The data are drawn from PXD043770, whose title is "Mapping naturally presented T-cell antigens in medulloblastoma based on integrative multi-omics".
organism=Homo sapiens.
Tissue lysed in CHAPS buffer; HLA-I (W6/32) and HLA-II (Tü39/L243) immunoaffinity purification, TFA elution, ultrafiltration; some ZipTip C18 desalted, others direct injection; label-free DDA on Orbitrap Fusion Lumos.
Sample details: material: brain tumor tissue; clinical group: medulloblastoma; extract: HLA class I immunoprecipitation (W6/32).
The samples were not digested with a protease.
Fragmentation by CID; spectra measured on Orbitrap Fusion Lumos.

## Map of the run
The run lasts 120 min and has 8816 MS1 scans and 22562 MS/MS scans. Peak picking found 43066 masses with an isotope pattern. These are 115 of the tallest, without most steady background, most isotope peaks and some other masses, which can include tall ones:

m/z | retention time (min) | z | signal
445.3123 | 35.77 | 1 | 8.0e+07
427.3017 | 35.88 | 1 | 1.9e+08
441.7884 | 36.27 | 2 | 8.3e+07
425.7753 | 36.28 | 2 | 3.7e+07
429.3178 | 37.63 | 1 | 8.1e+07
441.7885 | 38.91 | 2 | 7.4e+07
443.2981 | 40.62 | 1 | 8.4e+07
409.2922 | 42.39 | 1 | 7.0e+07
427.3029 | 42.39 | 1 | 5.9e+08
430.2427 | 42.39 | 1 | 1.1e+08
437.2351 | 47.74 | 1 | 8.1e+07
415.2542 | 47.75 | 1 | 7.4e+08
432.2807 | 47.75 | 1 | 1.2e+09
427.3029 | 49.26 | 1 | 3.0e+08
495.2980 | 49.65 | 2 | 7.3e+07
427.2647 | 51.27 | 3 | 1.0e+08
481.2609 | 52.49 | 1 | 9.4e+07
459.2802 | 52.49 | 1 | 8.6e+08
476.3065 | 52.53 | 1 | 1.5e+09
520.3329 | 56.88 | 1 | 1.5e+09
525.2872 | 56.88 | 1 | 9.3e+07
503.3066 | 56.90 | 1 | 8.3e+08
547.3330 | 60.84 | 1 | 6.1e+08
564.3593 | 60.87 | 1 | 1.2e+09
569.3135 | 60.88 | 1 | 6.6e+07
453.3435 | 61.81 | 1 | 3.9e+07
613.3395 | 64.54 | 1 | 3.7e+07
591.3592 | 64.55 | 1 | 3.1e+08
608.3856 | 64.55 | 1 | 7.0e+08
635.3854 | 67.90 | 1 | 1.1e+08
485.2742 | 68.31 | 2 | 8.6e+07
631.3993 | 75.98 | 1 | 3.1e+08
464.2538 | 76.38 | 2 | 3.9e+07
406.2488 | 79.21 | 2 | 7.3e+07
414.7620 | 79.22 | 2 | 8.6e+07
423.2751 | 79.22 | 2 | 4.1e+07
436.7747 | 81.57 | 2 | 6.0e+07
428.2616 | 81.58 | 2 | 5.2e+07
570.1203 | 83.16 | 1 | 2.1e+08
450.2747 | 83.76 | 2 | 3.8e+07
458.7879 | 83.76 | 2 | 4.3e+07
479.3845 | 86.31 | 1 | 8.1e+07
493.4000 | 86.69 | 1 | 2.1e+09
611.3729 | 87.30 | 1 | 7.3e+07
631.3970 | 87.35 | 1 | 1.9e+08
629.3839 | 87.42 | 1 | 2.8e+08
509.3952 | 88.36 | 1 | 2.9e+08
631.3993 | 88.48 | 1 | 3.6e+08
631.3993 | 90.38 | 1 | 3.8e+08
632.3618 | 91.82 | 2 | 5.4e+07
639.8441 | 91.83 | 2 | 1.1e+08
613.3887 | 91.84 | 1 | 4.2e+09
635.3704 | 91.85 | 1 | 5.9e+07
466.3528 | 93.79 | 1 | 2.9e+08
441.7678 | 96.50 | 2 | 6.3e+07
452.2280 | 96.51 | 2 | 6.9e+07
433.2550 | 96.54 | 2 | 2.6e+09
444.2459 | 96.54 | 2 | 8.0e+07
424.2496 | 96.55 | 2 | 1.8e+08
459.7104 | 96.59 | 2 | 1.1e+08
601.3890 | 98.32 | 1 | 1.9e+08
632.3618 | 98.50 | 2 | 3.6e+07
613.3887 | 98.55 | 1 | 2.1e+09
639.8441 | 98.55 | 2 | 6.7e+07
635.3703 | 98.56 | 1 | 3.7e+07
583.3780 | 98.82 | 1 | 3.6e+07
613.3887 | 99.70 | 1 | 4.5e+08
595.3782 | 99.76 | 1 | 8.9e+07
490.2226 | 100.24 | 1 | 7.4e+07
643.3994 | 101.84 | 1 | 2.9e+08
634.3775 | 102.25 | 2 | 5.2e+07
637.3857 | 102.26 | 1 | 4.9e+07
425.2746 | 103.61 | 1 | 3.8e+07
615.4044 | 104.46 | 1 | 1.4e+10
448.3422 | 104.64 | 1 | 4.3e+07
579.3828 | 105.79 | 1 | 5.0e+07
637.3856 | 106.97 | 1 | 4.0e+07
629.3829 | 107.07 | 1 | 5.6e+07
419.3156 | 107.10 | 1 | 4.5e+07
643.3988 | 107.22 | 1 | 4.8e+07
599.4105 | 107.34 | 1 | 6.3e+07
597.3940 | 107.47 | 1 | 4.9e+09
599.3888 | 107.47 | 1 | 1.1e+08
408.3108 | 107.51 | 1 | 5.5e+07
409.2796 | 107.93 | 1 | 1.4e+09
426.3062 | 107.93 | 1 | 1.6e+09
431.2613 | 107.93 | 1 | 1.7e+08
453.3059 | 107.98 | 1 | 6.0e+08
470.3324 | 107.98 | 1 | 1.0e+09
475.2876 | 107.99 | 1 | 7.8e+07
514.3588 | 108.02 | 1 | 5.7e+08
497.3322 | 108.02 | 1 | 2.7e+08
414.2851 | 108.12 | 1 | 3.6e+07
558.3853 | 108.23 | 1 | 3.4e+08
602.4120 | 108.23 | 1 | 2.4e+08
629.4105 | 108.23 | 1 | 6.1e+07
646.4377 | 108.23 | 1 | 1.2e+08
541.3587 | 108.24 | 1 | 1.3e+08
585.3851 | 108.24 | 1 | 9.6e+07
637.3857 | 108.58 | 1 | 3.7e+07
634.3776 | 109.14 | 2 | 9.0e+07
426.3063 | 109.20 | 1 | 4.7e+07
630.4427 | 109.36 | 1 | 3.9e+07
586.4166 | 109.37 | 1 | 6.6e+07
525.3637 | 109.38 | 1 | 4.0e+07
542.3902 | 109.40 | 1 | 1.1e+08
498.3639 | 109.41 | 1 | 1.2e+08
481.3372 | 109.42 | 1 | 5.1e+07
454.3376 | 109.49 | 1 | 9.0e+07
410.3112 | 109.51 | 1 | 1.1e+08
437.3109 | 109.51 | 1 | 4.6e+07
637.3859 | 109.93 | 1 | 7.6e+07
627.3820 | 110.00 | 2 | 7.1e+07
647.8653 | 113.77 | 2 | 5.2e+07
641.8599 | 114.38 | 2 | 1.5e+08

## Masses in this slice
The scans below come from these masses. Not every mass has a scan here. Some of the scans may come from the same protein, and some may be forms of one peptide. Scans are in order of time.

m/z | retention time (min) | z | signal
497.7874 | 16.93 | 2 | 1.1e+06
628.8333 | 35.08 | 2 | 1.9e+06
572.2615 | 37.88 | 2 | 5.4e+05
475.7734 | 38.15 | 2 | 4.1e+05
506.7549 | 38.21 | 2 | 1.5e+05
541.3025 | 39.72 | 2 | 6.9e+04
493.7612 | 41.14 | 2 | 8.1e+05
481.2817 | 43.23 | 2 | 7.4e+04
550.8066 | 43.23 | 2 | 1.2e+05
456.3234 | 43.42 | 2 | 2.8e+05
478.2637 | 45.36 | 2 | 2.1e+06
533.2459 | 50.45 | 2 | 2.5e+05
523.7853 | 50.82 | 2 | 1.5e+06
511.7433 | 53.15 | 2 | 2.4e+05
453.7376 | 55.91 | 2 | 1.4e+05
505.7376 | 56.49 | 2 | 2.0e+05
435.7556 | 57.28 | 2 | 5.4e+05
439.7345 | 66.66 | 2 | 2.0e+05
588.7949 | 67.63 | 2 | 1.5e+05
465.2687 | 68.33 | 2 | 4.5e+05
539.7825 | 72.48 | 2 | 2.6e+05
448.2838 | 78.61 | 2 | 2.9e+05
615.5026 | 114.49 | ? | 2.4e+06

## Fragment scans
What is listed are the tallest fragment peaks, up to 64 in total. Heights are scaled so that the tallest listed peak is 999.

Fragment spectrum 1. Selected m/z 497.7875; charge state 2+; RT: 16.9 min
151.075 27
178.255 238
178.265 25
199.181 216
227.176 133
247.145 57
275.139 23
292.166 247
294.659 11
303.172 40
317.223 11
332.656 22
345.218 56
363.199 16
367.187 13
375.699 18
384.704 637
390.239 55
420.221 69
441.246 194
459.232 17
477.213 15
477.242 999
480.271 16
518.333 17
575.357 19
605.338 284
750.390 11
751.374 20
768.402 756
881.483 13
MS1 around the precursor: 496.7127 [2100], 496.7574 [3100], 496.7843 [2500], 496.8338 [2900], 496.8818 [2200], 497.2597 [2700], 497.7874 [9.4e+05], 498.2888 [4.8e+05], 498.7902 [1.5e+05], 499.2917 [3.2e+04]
Assignment: IIYKGGTSR, probability 0.99
Matched peaks: y3 = 363.199, y4 = 420.221, y5 = 477.242, y6 = 605.338, y6++ = 303.172, y7 = 768.402, y7++ = 384.704, y8 = 881.483, y8++ = 441.246, b2 = 227.176, b3 = 390.239, b4 = 518.333, b5 = 575.357, y5-H2O = 459.232, y6-NH3++ = 294.659, y7-H2O = 750.390, y7-NH3 = 751.374, y7-H2O++ = 375.699, a2 = 199.181, YK internal = 292.166

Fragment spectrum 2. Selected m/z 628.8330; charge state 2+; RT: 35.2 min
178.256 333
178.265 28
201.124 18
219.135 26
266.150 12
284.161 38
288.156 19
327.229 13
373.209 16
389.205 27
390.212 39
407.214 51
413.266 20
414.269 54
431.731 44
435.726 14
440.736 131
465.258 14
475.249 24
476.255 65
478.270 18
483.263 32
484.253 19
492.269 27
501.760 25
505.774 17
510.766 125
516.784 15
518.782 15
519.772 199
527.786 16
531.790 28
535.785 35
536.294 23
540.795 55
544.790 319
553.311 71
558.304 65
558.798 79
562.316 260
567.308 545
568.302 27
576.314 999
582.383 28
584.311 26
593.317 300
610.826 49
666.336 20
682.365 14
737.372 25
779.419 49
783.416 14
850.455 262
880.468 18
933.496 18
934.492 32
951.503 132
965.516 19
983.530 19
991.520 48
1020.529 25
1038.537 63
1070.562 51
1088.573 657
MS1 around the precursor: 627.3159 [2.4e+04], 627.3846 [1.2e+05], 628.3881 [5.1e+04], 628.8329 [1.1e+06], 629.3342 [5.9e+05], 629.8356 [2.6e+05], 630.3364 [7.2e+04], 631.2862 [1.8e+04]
Assignment: APPGGRSNITSLS, probability 0.99
Matched peaks: y2 = 219.135, y4 = 407.214, y9 = 934.492, y10 = 991.520, y11 = 1088.573, y11++ = 544.790, y12++ = 593.317, b3 = 266.150, b6 = 536.294, b8 = 737.372, b9 = 850.455, b10 = 951.503, b10++ = 476.255, b11 = 1038.537, b11++ = 519.772, b12++ = 576.314, y2-H2O = 201.124, y3-H2O = 288.156, y4-H2O = 389.205, y11-H2O = 1070.562, y11-H2O++ = 535.785, y12-H2O++ = 584.311, b10-H2O = 933.496, b11-H2O = 1020.529, b11-H2O++ = 510.766, b12-H2O++ = 567.308, PPGGR internal = 465.258

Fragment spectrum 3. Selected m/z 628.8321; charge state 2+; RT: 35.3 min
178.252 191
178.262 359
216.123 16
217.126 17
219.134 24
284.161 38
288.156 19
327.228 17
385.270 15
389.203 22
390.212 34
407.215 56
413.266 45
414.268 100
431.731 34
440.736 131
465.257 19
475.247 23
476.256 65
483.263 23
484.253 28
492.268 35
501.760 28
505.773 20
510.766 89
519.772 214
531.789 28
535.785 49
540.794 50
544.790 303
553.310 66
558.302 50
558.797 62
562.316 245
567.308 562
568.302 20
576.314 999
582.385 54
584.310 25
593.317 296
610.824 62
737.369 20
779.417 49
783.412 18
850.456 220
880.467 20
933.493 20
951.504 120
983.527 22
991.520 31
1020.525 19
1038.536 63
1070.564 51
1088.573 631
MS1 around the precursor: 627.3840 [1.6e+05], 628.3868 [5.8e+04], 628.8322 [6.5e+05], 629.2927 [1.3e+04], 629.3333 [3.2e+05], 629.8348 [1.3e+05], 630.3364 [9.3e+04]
The same precursor as scan 2 and at about the same time. Shared peaks include that scan's b11++, b12++, y2, y4, y10, y11, y11++ and y12++.
Assignment: APPGGRSNITSLS, probability 0.98
Matched peaks: y2 = 219.134, y4 = 407.215, y10 = 991.520, y11 = 1088.573, y11++ = 544.790, y12++ = 593.317, b8 = 737.369, b9 = 850.456, b10 = 951.504, b10++ = 476.256, b11 = 1038.536, b11++ = 519.772, b12++ = 576.314, y3-H2O = 288.156, y4-H2O = 389.203, y11-H2O = 1070.564, y11-H2O++ = 535.785, y12-H2O++ = 584.310, b10-H2O = 933.493, b11-H2O = 1020.525, b11-H2O++ = 510.766, b12-H2O++ = 567.308, PPGGR internal = 465.257

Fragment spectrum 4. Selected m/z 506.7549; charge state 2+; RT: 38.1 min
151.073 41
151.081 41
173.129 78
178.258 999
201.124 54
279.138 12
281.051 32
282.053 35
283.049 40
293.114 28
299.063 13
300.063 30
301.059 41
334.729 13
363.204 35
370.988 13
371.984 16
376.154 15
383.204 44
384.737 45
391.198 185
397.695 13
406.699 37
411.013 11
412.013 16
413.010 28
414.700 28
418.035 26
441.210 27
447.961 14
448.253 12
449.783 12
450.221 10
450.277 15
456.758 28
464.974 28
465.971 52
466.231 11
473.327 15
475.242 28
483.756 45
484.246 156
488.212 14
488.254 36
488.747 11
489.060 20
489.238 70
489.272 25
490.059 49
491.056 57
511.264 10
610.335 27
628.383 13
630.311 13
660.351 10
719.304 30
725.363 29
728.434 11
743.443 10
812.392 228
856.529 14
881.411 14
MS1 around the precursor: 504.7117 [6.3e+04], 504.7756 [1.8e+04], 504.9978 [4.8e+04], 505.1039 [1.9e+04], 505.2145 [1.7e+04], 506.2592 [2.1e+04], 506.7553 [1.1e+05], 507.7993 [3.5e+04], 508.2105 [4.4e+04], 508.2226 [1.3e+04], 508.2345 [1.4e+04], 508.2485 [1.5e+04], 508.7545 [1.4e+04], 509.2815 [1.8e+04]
Assignment: SLSDVQHNI, probability 0.99
Matched peaks: y3 = 383.204, y4 = 511.264, y5 = 610.335, y6 = 725.363, y7 = 812.392, y7++ = 406.699, b2 = 201.124, b6 = 630.311, b8 = 881.411, b8++ = 441.210, y7-H2O++ = 397.695, b5-H2O = 484.246, a2 = 173.129

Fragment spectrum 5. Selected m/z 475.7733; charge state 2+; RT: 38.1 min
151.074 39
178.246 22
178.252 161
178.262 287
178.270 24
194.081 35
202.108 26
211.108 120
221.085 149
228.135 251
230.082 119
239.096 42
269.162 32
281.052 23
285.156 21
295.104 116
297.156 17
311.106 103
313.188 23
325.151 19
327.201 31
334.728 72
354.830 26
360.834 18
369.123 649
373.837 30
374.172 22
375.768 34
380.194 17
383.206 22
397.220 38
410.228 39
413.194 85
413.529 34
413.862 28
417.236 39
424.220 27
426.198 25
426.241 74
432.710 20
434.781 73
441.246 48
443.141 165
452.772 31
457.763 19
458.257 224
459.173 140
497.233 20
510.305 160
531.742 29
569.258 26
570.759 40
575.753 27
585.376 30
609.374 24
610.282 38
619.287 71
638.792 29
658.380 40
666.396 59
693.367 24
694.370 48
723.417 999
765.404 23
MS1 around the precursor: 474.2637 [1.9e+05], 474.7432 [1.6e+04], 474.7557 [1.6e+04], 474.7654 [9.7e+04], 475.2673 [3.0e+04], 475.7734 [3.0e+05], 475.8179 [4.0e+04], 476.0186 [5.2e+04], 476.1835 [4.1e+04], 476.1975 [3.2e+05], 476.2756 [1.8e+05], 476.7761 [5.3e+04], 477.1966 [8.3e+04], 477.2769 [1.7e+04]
Assignment: VQGGVIQHI, probability 0.99
Matched peaks: y2 = 269.162, y3 = 397.220, y4 = 510.305, y5 = 609.374, y6 = 666.396, y7 = 723.417, y8++ = 426.241, b2 = 228.135, b3 = 285.156, b5 = 441.246, b8++ = 410.228, y3-NH3 = 380.194, b2-NH3 = 211.108, b4-NH3 = 325.151, b5-NH3 = 424.220, GGVI internal = 327.201

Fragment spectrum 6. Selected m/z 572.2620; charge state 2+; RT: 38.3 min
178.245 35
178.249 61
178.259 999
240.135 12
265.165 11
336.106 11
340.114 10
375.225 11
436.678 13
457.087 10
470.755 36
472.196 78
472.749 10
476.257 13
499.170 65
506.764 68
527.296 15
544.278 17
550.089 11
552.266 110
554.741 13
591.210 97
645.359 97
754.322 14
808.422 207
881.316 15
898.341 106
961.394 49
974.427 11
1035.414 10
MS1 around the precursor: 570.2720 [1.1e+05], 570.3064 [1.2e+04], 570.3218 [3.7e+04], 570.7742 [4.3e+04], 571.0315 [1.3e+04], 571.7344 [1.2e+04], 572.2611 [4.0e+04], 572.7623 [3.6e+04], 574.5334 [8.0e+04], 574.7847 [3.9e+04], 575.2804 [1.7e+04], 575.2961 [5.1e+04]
Assignment: unidentified

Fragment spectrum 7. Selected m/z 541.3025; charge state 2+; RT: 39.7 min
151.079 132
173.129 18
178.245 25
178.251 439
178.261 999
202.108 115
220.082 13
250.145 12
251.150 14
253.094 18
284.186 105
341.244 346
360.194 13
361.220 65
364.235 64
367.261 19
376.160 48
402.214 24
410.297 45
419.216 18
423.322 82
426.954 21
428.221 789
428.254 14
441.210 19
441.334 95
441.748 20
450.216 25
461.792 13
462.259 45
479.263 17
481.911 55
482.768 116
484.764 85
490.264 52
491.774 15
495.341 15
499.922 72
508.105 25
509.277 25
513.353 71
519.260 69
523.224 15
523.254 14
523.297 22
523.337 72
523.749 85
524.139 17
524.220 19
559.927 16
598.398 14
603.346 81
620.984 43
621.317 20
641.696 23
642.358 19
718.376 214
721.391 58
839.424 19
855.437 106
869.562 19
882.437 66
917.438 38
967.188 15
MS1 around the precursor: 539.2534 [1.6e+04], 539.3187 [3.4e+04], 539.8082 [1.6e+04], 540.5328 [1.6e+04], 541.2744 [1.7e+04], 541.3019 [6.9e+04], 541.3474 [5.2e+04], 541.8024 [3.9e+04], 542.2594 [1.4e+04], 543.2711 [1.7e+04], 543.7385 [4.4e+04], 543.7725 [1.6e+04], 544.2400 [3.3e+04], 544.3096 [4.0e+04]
Assignment: ILHDLESRV, probability 0.99
Matched peaks: y3 = 361.220, y4 = 490.264, y5 = 603.346, y6 = 718.376, y7 = 855.437, y7++ = 428.221, y8++ = 484.764, b3 = 364.235, b4 = 479.263, b6 = 721.391, b8++ = 482.768, y7-H2O++ = 419.216

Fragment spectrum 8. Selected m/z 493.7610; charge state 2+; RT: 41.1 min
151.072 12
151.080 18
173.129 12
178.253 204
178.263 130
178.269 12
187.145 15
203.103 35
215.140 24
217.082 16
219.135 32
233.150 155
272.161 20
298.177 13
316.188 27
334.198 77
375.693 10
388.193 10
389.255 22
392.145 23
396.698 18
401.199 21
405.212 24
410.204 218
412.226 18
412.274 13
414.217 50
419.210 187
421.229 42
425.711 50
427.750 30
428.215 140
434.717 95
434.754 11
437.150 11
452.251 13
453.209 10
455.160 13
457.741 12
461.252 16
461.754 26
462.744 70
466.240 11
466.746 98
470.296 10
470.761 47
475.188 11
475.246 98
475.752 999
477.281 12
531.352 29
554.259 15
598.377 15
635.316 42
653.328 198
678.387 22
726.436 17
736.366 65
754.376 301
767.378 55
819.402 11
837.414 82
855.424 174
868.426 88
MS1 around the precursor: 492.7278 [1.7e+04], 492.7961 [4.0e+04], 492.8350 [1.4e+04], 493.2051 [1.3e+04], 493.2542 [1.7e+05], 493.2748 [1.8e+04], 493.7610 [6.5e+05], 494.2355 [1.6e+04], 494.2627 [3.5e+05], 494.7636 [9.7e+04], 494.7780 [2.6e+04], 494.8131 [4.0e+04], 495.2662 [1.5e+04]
Assignment: SLHDTVTTL, probability 0.99
Matched peaks: y2 = 233.150, y3 = 334.198, b4 = 453.209, b5 = 554.259, b6 = 653.328, b7 = 754.376, b8 = 855.424, b8++ = 428.215, y2-H2O = 215.140, y3-H2O = 316.188, b6-H2O = 635.316, b7-H2O = 736.366, b8-H2O = 837.414, b8-H2O++ = 419.210, a2 = 173.129
Further peaks fit a co-eluting peptide: GSYM[Oxidation]AKLTV/2 at m/z 493.25, with y2 = 219.135, b4 = 455.160, y5 = 531.352, y6 = 678.387, b7 = 767.378, b8 = 868.426

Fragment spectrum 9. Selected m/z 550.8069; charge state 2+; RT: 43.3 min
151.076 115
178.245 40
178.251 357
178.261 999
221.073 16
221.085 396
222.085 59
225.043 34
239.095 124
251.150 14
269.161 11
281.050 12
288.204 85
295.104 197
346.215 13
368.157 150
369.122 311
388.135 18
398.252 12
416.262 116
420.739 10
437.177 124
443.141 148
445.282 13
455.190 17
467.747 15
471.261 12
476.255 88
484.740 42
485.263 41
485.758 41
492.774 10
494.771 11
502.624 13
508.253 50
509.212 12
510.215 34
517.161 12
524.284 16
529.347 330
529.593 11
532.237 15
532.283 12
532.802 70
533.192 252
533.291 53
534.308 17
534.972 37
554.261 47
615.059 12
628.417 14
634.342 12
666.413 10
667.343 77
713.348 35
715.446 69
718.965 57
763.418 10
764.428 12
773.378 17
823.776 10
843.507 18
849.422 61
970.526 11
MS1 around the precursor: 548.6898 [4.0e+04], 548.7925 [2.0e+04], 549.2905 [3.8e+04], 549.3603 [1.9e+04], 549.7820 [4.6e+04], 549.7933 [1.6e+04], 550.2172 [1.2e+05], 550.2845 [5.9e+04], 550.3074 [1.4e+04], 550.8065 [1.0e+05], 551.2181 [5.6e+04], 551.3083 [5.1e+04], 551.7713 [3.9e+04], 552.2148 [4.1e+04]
Assignment: EQQSVLQRI, probability 0.99
Matched peaks: y2 = 288.204, y3 = 416.262, y4 = 529.347, y5 = 628.417, y6 = 715.446, y7 = 843.507, b8++ = 485.263, y3-H2O = 398.252, b3-H2O = 368.157, b4-H2O = 455.190, b5-H2O = 554.261, b6-H2O = 667.343, b8-H2O++ = 476.255

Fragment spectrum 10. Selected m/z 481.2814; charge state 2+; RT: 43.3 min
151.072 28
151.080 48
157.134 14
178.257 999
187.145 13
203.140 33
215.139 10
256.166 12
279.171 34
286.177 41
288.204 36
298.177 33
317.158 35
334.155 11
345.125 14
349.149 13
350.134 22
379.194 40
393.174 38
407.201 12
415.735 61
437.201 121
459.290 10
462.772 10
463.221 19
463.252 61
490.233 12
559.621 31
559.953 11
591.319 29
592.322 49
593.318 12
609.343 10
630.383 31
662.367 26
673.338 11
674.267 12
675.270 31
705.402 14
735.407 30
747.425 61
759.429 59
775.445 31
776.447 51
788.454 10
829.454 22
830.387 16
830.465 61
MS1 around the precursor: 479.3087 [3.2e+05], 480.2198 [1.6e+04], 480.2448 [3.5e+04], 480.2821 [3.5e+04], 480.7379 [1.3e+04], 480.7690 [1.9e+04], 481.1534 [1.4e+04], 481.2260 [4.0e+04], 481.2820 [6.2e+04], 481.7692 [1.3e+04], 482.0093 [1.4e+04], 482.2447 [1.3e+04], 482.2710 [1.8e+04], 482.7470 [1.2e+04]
Assignment: TLKSTVEAL, probability 0.90
Matched peaks: y2 = 203.140, y7 = 747.425, b2 = 215.139, b6 = 630.383, b7 = 759.429, b8 = 830.465, b8++ = 415.735, a2 = 187.145

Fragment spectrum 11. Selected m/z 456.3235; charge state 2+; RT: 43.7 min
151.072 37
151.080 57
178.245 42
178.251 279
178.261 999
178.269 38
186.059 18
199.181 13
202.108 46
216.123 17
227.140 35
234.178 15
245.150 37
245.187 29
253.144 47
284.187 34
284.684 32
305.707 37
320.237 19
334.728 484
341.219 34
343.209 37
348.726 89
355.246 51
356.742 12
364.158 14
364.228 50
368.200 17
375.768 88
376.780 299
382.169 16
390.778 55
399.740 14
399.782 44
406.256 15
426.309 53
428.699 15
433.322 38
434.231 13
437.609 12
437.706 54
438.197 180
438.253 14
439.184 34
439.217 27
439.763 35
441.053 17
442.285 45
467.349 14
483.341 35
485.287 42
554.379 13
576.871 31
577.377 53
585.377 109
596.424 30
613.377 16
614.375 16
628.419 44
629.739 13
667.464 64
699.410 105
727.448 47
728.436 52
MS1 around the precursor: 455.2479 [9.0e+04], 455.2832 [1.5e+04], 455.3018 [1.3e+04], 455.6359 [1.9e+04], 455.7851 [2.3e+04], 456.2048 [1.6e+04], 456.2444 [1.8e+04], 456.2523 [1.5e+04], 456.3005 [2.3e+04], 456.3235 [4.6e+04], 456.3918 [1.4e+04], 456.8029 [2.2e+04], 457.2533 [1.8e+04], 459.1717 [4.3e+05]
Assignment: RVVKALLI, probability 0.90
Matched peaks: y2 = 245.187, b3 = 355.246, b4 = 483.341, b5 = 554.379, b6 = 667.464, b7++ = 390.778

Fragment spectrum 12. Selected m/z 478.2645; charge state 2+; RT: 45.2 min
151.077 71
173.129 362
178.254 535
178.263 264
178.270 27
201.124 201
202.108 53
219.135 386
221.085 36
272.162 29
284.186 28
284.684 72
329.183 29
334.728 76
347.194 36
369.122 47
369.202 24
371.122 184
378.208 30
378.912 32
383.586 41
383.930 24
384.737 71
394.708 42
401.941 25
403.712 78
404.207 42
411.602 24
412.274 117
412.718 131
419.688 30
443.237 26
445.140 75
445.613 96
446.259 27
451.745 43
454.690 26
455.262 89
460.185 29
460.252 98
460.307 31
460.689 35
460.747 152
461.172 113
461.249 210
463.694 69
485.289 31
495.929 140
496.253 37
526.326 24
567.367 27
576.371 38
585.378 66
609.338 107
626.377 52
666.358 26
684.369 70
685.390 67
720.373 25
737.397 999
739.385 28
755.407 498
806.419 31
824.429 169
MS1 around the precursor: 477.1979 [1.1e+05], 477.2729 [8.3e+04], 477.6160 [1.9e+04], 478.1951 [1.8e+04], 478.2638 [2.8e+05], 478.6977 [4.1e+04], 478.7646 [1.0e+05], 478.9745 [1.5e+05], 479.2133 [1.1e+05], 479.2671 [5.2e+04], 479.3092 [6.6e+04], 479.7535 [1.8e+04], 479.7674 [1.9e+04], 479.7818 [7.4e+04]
Assignment: SLASHIQSL, probability 0.99
Matched peaks: y2 = 219.135, y3 = 347.194, y6 = 684.369, y7 = 755.407, y7++ = 378.208, b2 = 201.124, b3 = 272.162, b5 = 496.253, b6 = 609.338, b7 = 737.397, b7++ = 369.202, b8 = 824.429, b8++ = 412.718, y3-H2O = 329.183, y6-H2O = 666.358, b7-NH3 = 720.373, b8-H2O = 806.419, b8-H2O++ = 403.712, b8-NH3++ = 404.207, a2 = 173.129

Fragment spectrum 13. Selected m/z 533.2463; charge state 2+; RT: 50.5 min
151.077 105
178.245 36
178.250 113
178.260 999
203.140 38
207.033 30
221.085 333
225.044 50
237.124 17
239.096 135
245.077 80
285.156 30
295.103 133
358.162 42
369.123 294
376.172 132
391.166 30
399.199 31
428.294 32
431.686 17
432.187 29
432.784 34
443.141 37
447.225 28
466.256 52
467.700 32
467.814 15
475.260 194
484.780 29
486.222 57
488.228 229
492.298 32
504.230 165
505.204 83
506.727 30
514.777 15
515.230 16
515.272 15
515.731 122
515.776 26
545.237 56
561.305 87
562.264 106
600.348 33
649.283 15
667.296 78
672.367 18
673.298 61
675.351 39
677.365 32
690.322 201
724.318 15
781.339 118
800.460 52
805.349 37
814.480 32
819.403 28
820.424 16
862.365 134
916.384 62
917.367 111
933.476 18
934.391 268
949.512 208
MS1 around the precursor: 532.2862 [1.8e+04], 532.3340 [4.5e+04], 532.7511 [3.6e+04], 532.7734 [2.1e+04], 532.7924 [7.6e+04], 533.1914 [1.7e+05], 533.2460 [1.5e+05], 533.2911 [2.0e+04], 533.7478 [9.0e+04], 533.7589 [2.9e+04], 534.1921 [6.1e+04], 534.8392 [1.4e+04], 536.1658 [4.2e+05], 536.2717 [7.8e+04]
Assignment: GLNGGYQDEL, probability 0.99
Matched peaks: y3 = 376.172, y4 = 504.230, y5 = 667.296, y6 = 724.318, y7 = 781.339, b3 = 285.156, b5 = 399.199, b6 = 562.264, b7 = 690.322, b8 = 805.349, b9 = 934.391, y3-H2O = 358.162, y4-H2O = 486.222, y5-H2O = 649.283, b6-NH3 = 545.237, b7-NH3 = 673.298, b9-H2O = 916.384, b9-NH3 = 917.367

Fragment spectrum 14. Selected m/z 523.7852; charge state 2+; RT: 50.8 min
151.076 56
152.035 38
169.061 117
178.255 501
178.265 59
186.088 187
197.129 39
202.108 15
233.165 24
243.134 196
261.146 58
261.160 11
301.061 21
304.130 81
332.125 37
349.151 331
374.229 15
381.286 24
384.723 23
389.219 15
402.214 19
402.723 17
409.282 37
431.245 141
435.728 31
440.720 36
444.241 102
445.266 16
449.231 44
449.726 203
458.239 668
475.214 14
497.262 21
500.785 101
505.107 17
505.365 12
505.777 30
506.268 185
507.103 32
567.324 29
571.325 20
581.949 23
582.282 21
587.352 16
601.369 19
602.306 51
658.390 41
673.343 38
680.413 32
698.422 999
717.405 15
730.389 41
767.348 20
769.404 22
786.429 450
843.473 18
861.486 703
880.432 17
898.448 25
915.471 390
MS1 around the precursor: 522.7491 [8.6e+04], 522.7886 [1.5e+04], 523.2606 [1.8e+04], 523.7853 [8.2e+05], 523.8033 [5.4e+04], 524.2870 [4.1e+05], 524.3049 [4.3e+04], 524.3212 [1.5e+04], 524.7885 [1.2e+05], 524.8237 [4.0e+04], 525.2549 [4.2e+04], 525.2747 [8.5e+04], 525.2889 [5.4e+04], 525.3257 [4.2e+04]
Assignment: GQYPRALEL, probability 0.99
Matched peaks: y2 = 261.146, y3 = 374.229, y4 = 445.266, y5 = 601.369, y6 = 698.422, y7 = 861.486, y7++ = 431.245, b2 = 186.088, b3 = 349.151, b5 = 602.306, b6 = 673.343, b7 = 786.429, b8 = 915.471, b8++ = 458.239, y2-H2O = 243.134, y6-H2O = 680.413, y7-H2O = 843.473, b2-NH3 = 169.061, b3-NH3 = 332.125, b7-NH3 = 769.404, b8-NH3 = 898.448, b8-H2O++ = 449.231, b8-NH3++ = 449.726, PRALE internal = 567.324

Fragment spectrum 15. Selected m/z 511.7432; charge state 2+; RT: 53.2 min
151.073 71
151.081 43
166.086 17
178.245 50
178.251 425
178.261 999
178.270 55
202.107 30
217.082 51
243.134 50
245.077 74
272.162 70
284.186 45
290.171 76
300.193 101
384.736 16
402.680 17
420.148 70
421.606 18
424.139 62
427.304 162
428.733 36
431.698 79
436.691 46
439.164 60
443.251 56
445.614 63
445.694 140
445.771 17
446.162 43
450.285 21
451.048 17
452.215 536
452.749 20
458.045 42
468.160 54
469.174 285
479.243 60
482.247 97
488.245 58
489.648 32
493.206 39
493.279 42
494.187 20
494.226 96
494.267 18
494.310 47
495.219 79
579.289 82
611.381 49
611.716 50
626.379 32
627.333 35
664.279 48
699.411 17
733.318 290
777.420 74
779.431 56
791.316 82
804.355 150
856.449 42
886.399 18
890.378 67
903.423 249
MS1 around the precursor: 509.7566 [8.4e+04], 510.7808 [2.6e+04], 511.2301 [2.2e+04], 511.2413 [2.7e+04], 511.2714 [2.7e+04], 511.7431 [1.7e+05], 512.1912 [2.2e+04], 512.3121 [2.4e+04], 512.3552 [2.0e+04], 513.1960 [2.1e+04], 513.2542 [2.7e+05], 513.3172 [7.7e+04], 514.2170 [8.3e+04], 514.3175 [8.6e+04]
Assignment: DENQFVAVT, probability 0.98
Matched peaks: y3 = 290.171, b2 = 245.077, b6 = 733.318, b7 = 804.355, b8 = 903.423, y3-H2O = 272.162, b4-H2O = 469.174, b8-NH3 = 886.399, a2 = 217.082

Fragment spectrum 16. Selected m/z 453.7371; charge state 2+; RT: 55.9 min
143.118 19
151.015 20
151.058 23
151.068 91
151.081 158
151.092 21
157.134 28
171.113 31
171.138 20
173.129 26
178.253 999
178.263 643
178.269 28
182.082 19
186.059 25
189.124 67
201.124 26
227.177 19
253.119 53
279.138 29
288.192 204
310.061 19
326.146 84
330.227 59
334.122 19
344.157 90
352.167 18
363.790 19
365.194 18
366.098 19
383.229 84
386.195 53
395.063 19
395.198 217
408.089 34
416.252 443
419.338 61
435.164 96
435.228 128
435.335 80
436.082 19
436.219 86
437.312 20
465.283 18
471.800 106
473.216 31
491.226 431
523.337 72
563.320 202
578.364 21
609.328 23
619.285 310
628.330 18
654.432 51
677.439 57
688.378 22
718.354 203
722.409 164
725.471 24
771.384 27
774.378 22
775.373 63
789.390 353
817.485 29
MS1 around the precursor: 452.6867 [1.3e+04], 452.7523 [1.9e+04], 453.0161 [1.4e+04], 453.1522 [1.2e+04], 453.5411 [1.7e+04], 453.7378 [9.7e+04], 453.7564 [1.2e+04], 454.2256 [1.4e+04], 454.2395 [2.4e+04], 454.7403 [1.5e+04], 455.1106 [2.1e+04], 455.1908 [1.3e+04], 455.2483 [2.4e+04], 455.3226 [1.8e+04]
Assignment: GQSAFQVAV, probability 0.99
Matched peaks: y2 = 189.124, y3 = 288.192, y4 = 416.252, y5 = 563.320, b4 = 344.157, b5 = 491.226, b6 = 619.285, b7 = 718.354, b8 = 789.390, y2-H2O = 171.113, b4-H2O = 326.146, b5-H2O = 473.216, b8-H2O = 771.384

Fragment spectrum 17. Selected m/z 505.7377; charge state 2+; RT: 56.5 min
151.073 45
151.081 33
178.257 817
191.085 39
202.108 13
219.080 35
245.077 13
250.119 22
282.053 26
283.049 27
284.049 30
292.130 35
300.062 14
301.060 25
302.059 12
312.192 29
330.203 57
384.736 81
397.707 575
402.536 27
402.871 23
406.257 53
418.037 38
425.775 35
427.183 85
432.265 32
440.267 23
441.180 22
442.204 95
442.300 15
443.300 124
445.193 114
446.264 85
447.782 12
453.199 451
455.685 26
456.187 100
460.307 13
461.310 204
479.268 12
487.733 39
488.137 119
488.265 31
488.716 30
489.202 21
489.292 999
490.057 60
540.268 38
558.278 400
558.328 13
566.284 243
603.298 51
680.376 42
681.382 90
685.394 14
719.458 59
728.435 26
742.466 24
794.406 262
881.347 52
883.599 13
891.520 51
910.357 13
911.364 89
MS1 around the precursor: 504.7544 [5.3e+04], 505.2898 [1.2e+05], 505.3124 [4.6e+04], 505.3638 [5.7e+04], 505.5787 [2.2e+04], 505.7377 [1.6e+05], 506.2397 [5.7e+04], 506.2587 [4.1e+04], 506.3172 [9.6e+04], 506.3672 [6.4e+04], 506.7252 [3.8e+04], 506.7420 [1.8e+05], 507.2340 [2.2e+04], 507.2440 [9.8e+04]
Assignment: DETVLPSSY, probability 0.90
Matched peaks: y4 = 453.199, y5 = 566.284, b2 = 245.077, b4 = 445.193, b5 = 558.278, b4-H2O = 427.183, b5-H2O = 540.268

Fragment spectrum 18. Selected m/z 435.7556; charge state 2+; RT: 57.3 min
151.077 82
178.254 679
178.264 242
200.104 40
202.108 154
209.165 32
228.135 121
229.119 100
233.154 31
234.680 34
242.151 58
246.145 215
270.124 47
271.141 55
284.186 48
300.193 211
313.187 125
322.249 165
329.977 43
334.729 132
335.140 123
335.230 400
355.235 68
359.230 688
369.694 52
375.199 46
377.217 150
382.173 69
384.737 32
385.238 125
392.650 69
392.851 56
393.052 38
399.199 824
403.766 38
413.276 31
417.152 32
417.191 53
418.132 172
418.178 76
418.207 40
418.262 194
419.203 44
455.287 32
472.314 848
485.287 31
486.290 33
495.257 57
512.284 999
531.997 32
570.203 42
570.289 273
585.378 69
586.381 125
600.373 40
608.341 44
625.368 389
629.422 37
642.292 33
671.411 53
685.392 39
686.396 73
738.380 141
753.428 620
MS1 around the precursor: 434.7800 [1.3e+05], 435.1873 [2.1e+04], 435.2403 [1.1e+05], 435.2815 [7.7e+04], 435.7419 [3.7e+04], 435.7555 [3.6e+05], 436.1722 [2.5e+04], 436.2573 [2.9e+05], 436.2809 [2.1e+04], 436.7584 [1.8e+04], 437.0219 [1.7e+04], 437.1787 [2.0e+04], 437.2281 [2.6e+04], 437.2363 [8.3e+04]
Assignment: QAAQLLQV, probability 0.75; AQAGALLQV, probability 0.15
The evidence is split between these peptides.
Matched peaks (top candidate): y2 = 246.145, y3 = 359.230, y4 = 472.314, y5 = 600.373, y6 = 671.411, b2 = 200.104, b3 = 271.141, b4 = 399.199, b5 = 512.284, b6 = 625.368, b7 = 753.428, y2-H2O = 228.135, y2-NH3 = 229.119, y4-NH3 = 455.287, b4-NH3 = 382.173, b5-NH3 = 495.257, b6-NH3 = 608.341, QL internal = 242.151, AQL internal = 313.187, QLL internal = 355.235

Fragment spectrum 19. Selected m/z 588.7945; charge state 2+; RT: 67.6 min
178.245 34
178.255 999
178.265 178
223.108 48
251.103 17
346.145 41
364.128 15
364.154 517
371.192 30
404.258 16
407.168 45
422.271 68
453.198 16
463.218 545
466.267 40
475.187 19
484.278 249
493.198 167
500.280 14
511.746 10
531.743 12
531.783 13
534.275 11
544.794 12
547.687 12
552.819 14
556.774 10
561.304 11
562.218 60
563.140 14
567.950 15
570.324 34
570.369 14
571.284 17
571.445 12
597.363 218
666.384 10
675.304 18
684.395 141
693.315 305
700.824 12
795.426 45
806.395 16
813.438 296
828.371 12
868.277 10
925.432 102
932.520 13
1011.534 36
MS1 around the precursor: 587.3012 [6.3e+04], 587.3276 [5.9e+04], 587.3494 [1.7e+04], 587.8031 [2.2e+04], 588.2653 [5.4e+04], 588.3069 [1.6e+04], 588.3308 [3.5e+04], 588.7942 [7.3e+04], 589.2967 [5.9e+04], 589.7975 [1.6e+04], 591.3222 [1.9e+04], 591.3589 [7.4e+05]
Assignment: ALADILSEPTM[Oxidation], probability 0.99
Matched peaks: y3 = 364.154, y4 = 493.198, y6 = 693.315, y7 = 806.395, b4 = 371.192, b5 = 484.278, b6 = 597.363, b7 = 684.395, b8 = 813.438, b10 = 1011.534, y3-H2O = 346.145, y4-H2O = 475.187, y5-H2O = 562.218, y6-H2O = 675.304, b5-H2O = 466.267, b7-H2O = 666.384, b8-H2O = 795.426

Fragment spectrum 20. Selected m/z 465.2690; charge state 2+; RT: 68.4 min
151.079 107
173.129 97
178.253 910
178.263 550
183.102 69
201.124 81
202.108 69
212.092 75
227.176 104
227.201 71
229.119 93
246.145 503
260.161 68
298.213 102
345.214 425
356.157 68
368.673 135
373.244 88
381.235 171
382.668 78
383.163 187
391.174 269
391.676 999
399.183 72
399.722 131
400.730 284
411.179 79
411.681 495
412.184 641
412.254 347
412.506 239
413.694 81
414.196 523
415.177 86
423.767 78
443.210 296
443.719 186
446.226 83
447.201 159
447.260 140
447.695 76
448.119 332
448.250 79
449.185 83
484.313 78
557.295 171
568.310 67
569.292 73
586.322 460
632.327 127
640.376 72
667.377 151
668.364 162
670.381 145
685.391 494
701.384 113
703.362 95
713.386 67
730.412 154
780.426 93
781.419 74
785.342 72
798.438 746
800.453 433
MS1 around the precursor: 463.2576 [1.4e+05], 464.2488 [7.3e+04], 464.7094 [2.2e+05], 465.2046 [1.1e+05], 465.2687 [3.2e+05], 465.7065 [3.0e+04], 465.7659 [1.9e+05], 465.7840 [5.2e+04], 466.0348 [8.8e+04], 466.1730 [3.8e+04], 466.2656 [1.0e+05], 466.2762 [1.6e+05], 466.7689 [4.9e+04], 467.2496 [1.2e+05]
Assignment: LLASGDLQL, probability 0.90
Matched peaks: y2 = 260.161, y3 = 373.244, y6 = 632.327, y7 = 703.362, b2 = 227.176, b3 = 298.213, b6 = 557.295, b7 = 670.381, b8 = 798.438, b8-H2O = 780.426, b8-NH3 = 781.419

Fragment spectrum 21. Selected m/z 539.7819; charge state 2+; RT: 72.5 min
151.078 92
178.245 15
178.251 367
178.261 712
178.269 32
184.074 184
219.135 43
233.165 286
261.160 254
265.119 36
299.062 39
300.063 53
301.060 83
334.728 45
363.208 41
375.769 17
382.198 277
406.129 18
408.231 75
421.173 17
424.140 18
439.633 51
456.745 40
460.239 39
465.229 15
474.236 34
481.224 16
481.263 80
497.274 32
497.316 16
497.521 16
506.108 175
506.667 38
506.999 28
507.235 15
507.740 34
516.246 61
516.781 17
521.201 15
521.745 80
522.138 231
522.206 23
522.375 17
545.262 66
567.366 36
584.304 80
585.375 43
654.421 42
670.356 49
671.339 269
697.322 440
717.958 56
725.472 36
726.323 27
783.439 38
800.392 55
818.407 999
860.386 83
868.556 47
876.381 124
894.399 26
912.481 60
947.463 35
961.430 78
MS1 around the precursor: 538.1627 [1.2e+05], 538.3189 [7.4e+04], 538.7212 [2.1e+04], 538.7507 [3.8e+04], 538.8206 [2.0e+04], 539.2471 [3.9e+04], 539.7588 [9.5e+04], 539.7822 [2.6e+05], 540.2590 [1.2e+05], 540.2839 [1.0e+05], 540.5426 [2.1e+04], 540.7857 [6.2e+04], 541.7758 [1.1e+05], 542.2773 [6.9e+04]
Assignment: FLFSSDHLI, probability 0.99
Matched peaks: y4 = 497.274, y5 = 584.304, y6 = 671.339, y7 = 818.407, b2 = 261.160, b3 = 408.231, b6 = 697.322, b8 = 947.463, b8++ = 474.236, y7-H2O = 800.392, b8-H2O++ = 465.229, a2 = 233.165
Further peaks fit a co-eluting peptide: AISDFYYTV/2 at m/z 539.76, with y2 = 219.135, y3 = 382.198, y4 = 545.262, b7 = 860.386, b8 = 961.430

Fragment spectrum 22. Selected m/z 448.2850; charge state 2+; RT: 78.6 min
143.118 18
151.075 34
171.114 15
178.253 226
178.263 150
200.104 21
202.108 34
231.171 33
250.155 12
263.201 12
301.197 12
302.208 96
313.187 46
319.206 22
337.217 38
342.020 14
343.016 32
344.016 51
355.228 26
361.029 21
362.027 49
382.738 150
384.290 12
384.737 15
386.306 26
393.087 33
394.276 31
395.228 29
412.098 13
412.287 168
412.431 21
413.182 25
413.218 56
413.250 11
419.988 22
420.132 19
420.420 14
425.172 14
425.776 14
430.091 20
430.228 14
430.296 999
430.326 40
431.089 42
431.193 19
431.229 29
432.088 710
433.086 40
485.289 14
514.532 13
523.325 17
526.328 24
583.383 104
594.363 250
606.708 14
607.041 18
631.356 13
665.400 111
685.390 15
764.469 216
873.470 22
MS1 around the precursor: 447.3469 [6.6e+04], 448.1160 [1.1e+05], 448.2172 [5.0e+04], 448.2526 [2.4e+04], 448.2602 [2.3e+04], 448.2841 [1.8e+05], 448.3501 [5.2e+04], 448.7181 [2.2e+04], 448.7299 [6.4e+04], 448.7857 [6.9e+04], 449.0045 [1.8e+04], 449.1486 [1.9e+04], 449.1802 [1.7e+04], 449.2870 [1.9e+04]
Assignment: AQIPLAAVI, probability 0.99
Matched peaks: y2 = 231.171, y3 = 302.208, y6 = 583.383, b2 = 200.104, b3 = 313.187, b5 = 523.325, b6 = 594.363, b7 = 665.400, b8 = 764.469

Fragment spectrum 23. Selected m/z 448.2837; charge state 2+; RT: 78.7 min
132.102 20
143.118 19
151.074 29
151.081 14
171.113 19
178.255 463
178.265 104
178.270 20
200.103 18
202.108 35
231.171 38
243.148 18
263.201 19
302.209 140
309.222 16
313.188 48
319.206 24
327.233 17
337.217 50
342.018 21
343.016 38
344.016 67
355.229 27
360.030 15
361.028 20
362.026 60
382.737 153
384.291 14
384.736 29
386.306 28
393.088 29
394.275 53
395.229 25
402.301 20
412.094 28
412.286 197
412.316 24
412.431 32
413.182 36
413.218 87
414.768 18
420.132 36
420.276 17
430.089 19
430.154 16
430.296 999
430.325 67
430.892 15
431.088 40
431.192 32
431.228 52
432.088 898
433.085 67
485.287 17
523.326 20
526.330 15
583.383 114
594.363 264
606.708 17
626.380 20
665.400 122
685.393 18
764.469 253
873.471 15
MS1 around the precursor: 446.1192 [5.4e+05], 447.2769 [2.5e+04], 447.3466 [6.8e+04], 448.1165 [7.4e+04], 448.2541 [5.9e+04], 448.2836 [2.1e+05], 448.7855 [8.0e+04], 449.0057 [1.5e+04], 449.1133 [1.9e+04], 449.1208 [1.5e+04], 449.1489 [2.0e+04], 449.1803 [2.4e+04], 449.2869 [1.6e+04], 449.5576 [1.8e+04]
The same precursor as scan 22 and at about the same time. The peaks in common include scan 22's b3, b5, b6, b7, b8, y2, y3 and y6.
Assignment: AQIPLAAVI, probability 0.99
Matched peaks: y1 = 132.102, y2 = 231.171, y3 = 302.209, y6 = 583.383, b2 = 200.103, b3 = 313.188, b5 = 523.326, b6 = 594.363, b7 = 665.400, b8 = 764.469

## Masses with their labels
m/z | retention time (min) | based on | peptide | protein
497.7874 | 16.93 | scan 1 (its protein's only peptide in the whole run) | IIYKGGTSR | GSN (rests on one peptide)
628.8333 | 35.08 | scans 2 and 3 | APPGGRSNITSLS | DPYSL3 (or a close relative)
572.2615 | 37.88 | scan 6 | unknown | -
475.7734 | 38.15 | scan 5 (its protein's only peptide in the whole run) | VQGGVIQHI | GPR155 (rests on one peptide)
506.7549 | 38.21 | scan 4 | SLSDVQHNI | WDFY4
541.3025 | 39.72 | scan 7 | ILHDLESRV | MYH10
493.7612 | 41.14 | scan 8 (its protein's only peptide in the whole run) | SLHDTVTTL | VPS16 (rests on one peptide)
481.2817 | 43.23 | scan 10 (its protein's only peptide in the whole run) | TLKSTVEAL | PCNT (rests on one peptide)
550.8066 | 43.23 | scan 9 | EQQSVLQRI | SMC1A
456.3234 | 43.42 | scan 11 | RVVKALLI | CCDC82
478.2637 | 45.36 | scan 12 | SLASHIQSL | WDFY4
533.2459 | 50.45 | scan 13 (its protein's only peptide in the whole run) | GLNGGYQDEL | CBFA2T2 (rests on one peptide)
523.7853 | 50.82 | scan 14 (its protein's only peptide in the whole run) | GQYPRALEL | SNX20 (rests on one peptide)
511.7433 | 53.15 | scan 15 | DENQFVAVT | DPYSL3 (or a close relative)
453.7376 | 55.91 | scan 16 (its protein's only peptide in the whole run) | GQSAFQVAV | NFKBIZ (rests on one peptide)
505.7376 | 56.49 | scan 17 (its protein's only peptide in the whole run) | DETVLPSSY | RASA4 (or a close relative) (rests on one peptide)
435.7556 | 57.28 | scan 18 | QAAQLLQV (uncertain) | -
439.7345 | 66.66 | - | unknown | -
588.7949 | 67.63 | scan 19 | ALADILSEPTM[Oxidation] | KIDINS220
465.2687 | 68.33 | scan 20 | LLASGDLQL | DPYSL3
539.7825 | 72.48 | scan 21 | FLFSSDHLI | MYO1B
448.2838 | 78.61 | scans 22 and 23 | AQIPLAAVI | SEC24D
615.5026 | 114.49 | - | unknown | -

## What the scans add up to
- Scans 2, 3, 15 and 20: 3 peptides of Dihydropyrimidinase-related protein 3 (DPYSL3, Q14195). These scans cover residues 320-328, 376-384 and 558-570 of its 570 residues. 2 of the peptides could also come from a close relative.
- Scans 4 and 12: 2 peptides of WD repeat- and FYVE domain-containing protein 4 (WDFY4, Q6ZS81). These scans cover residues 859-867 and 2110-2118 of its 3184 residues.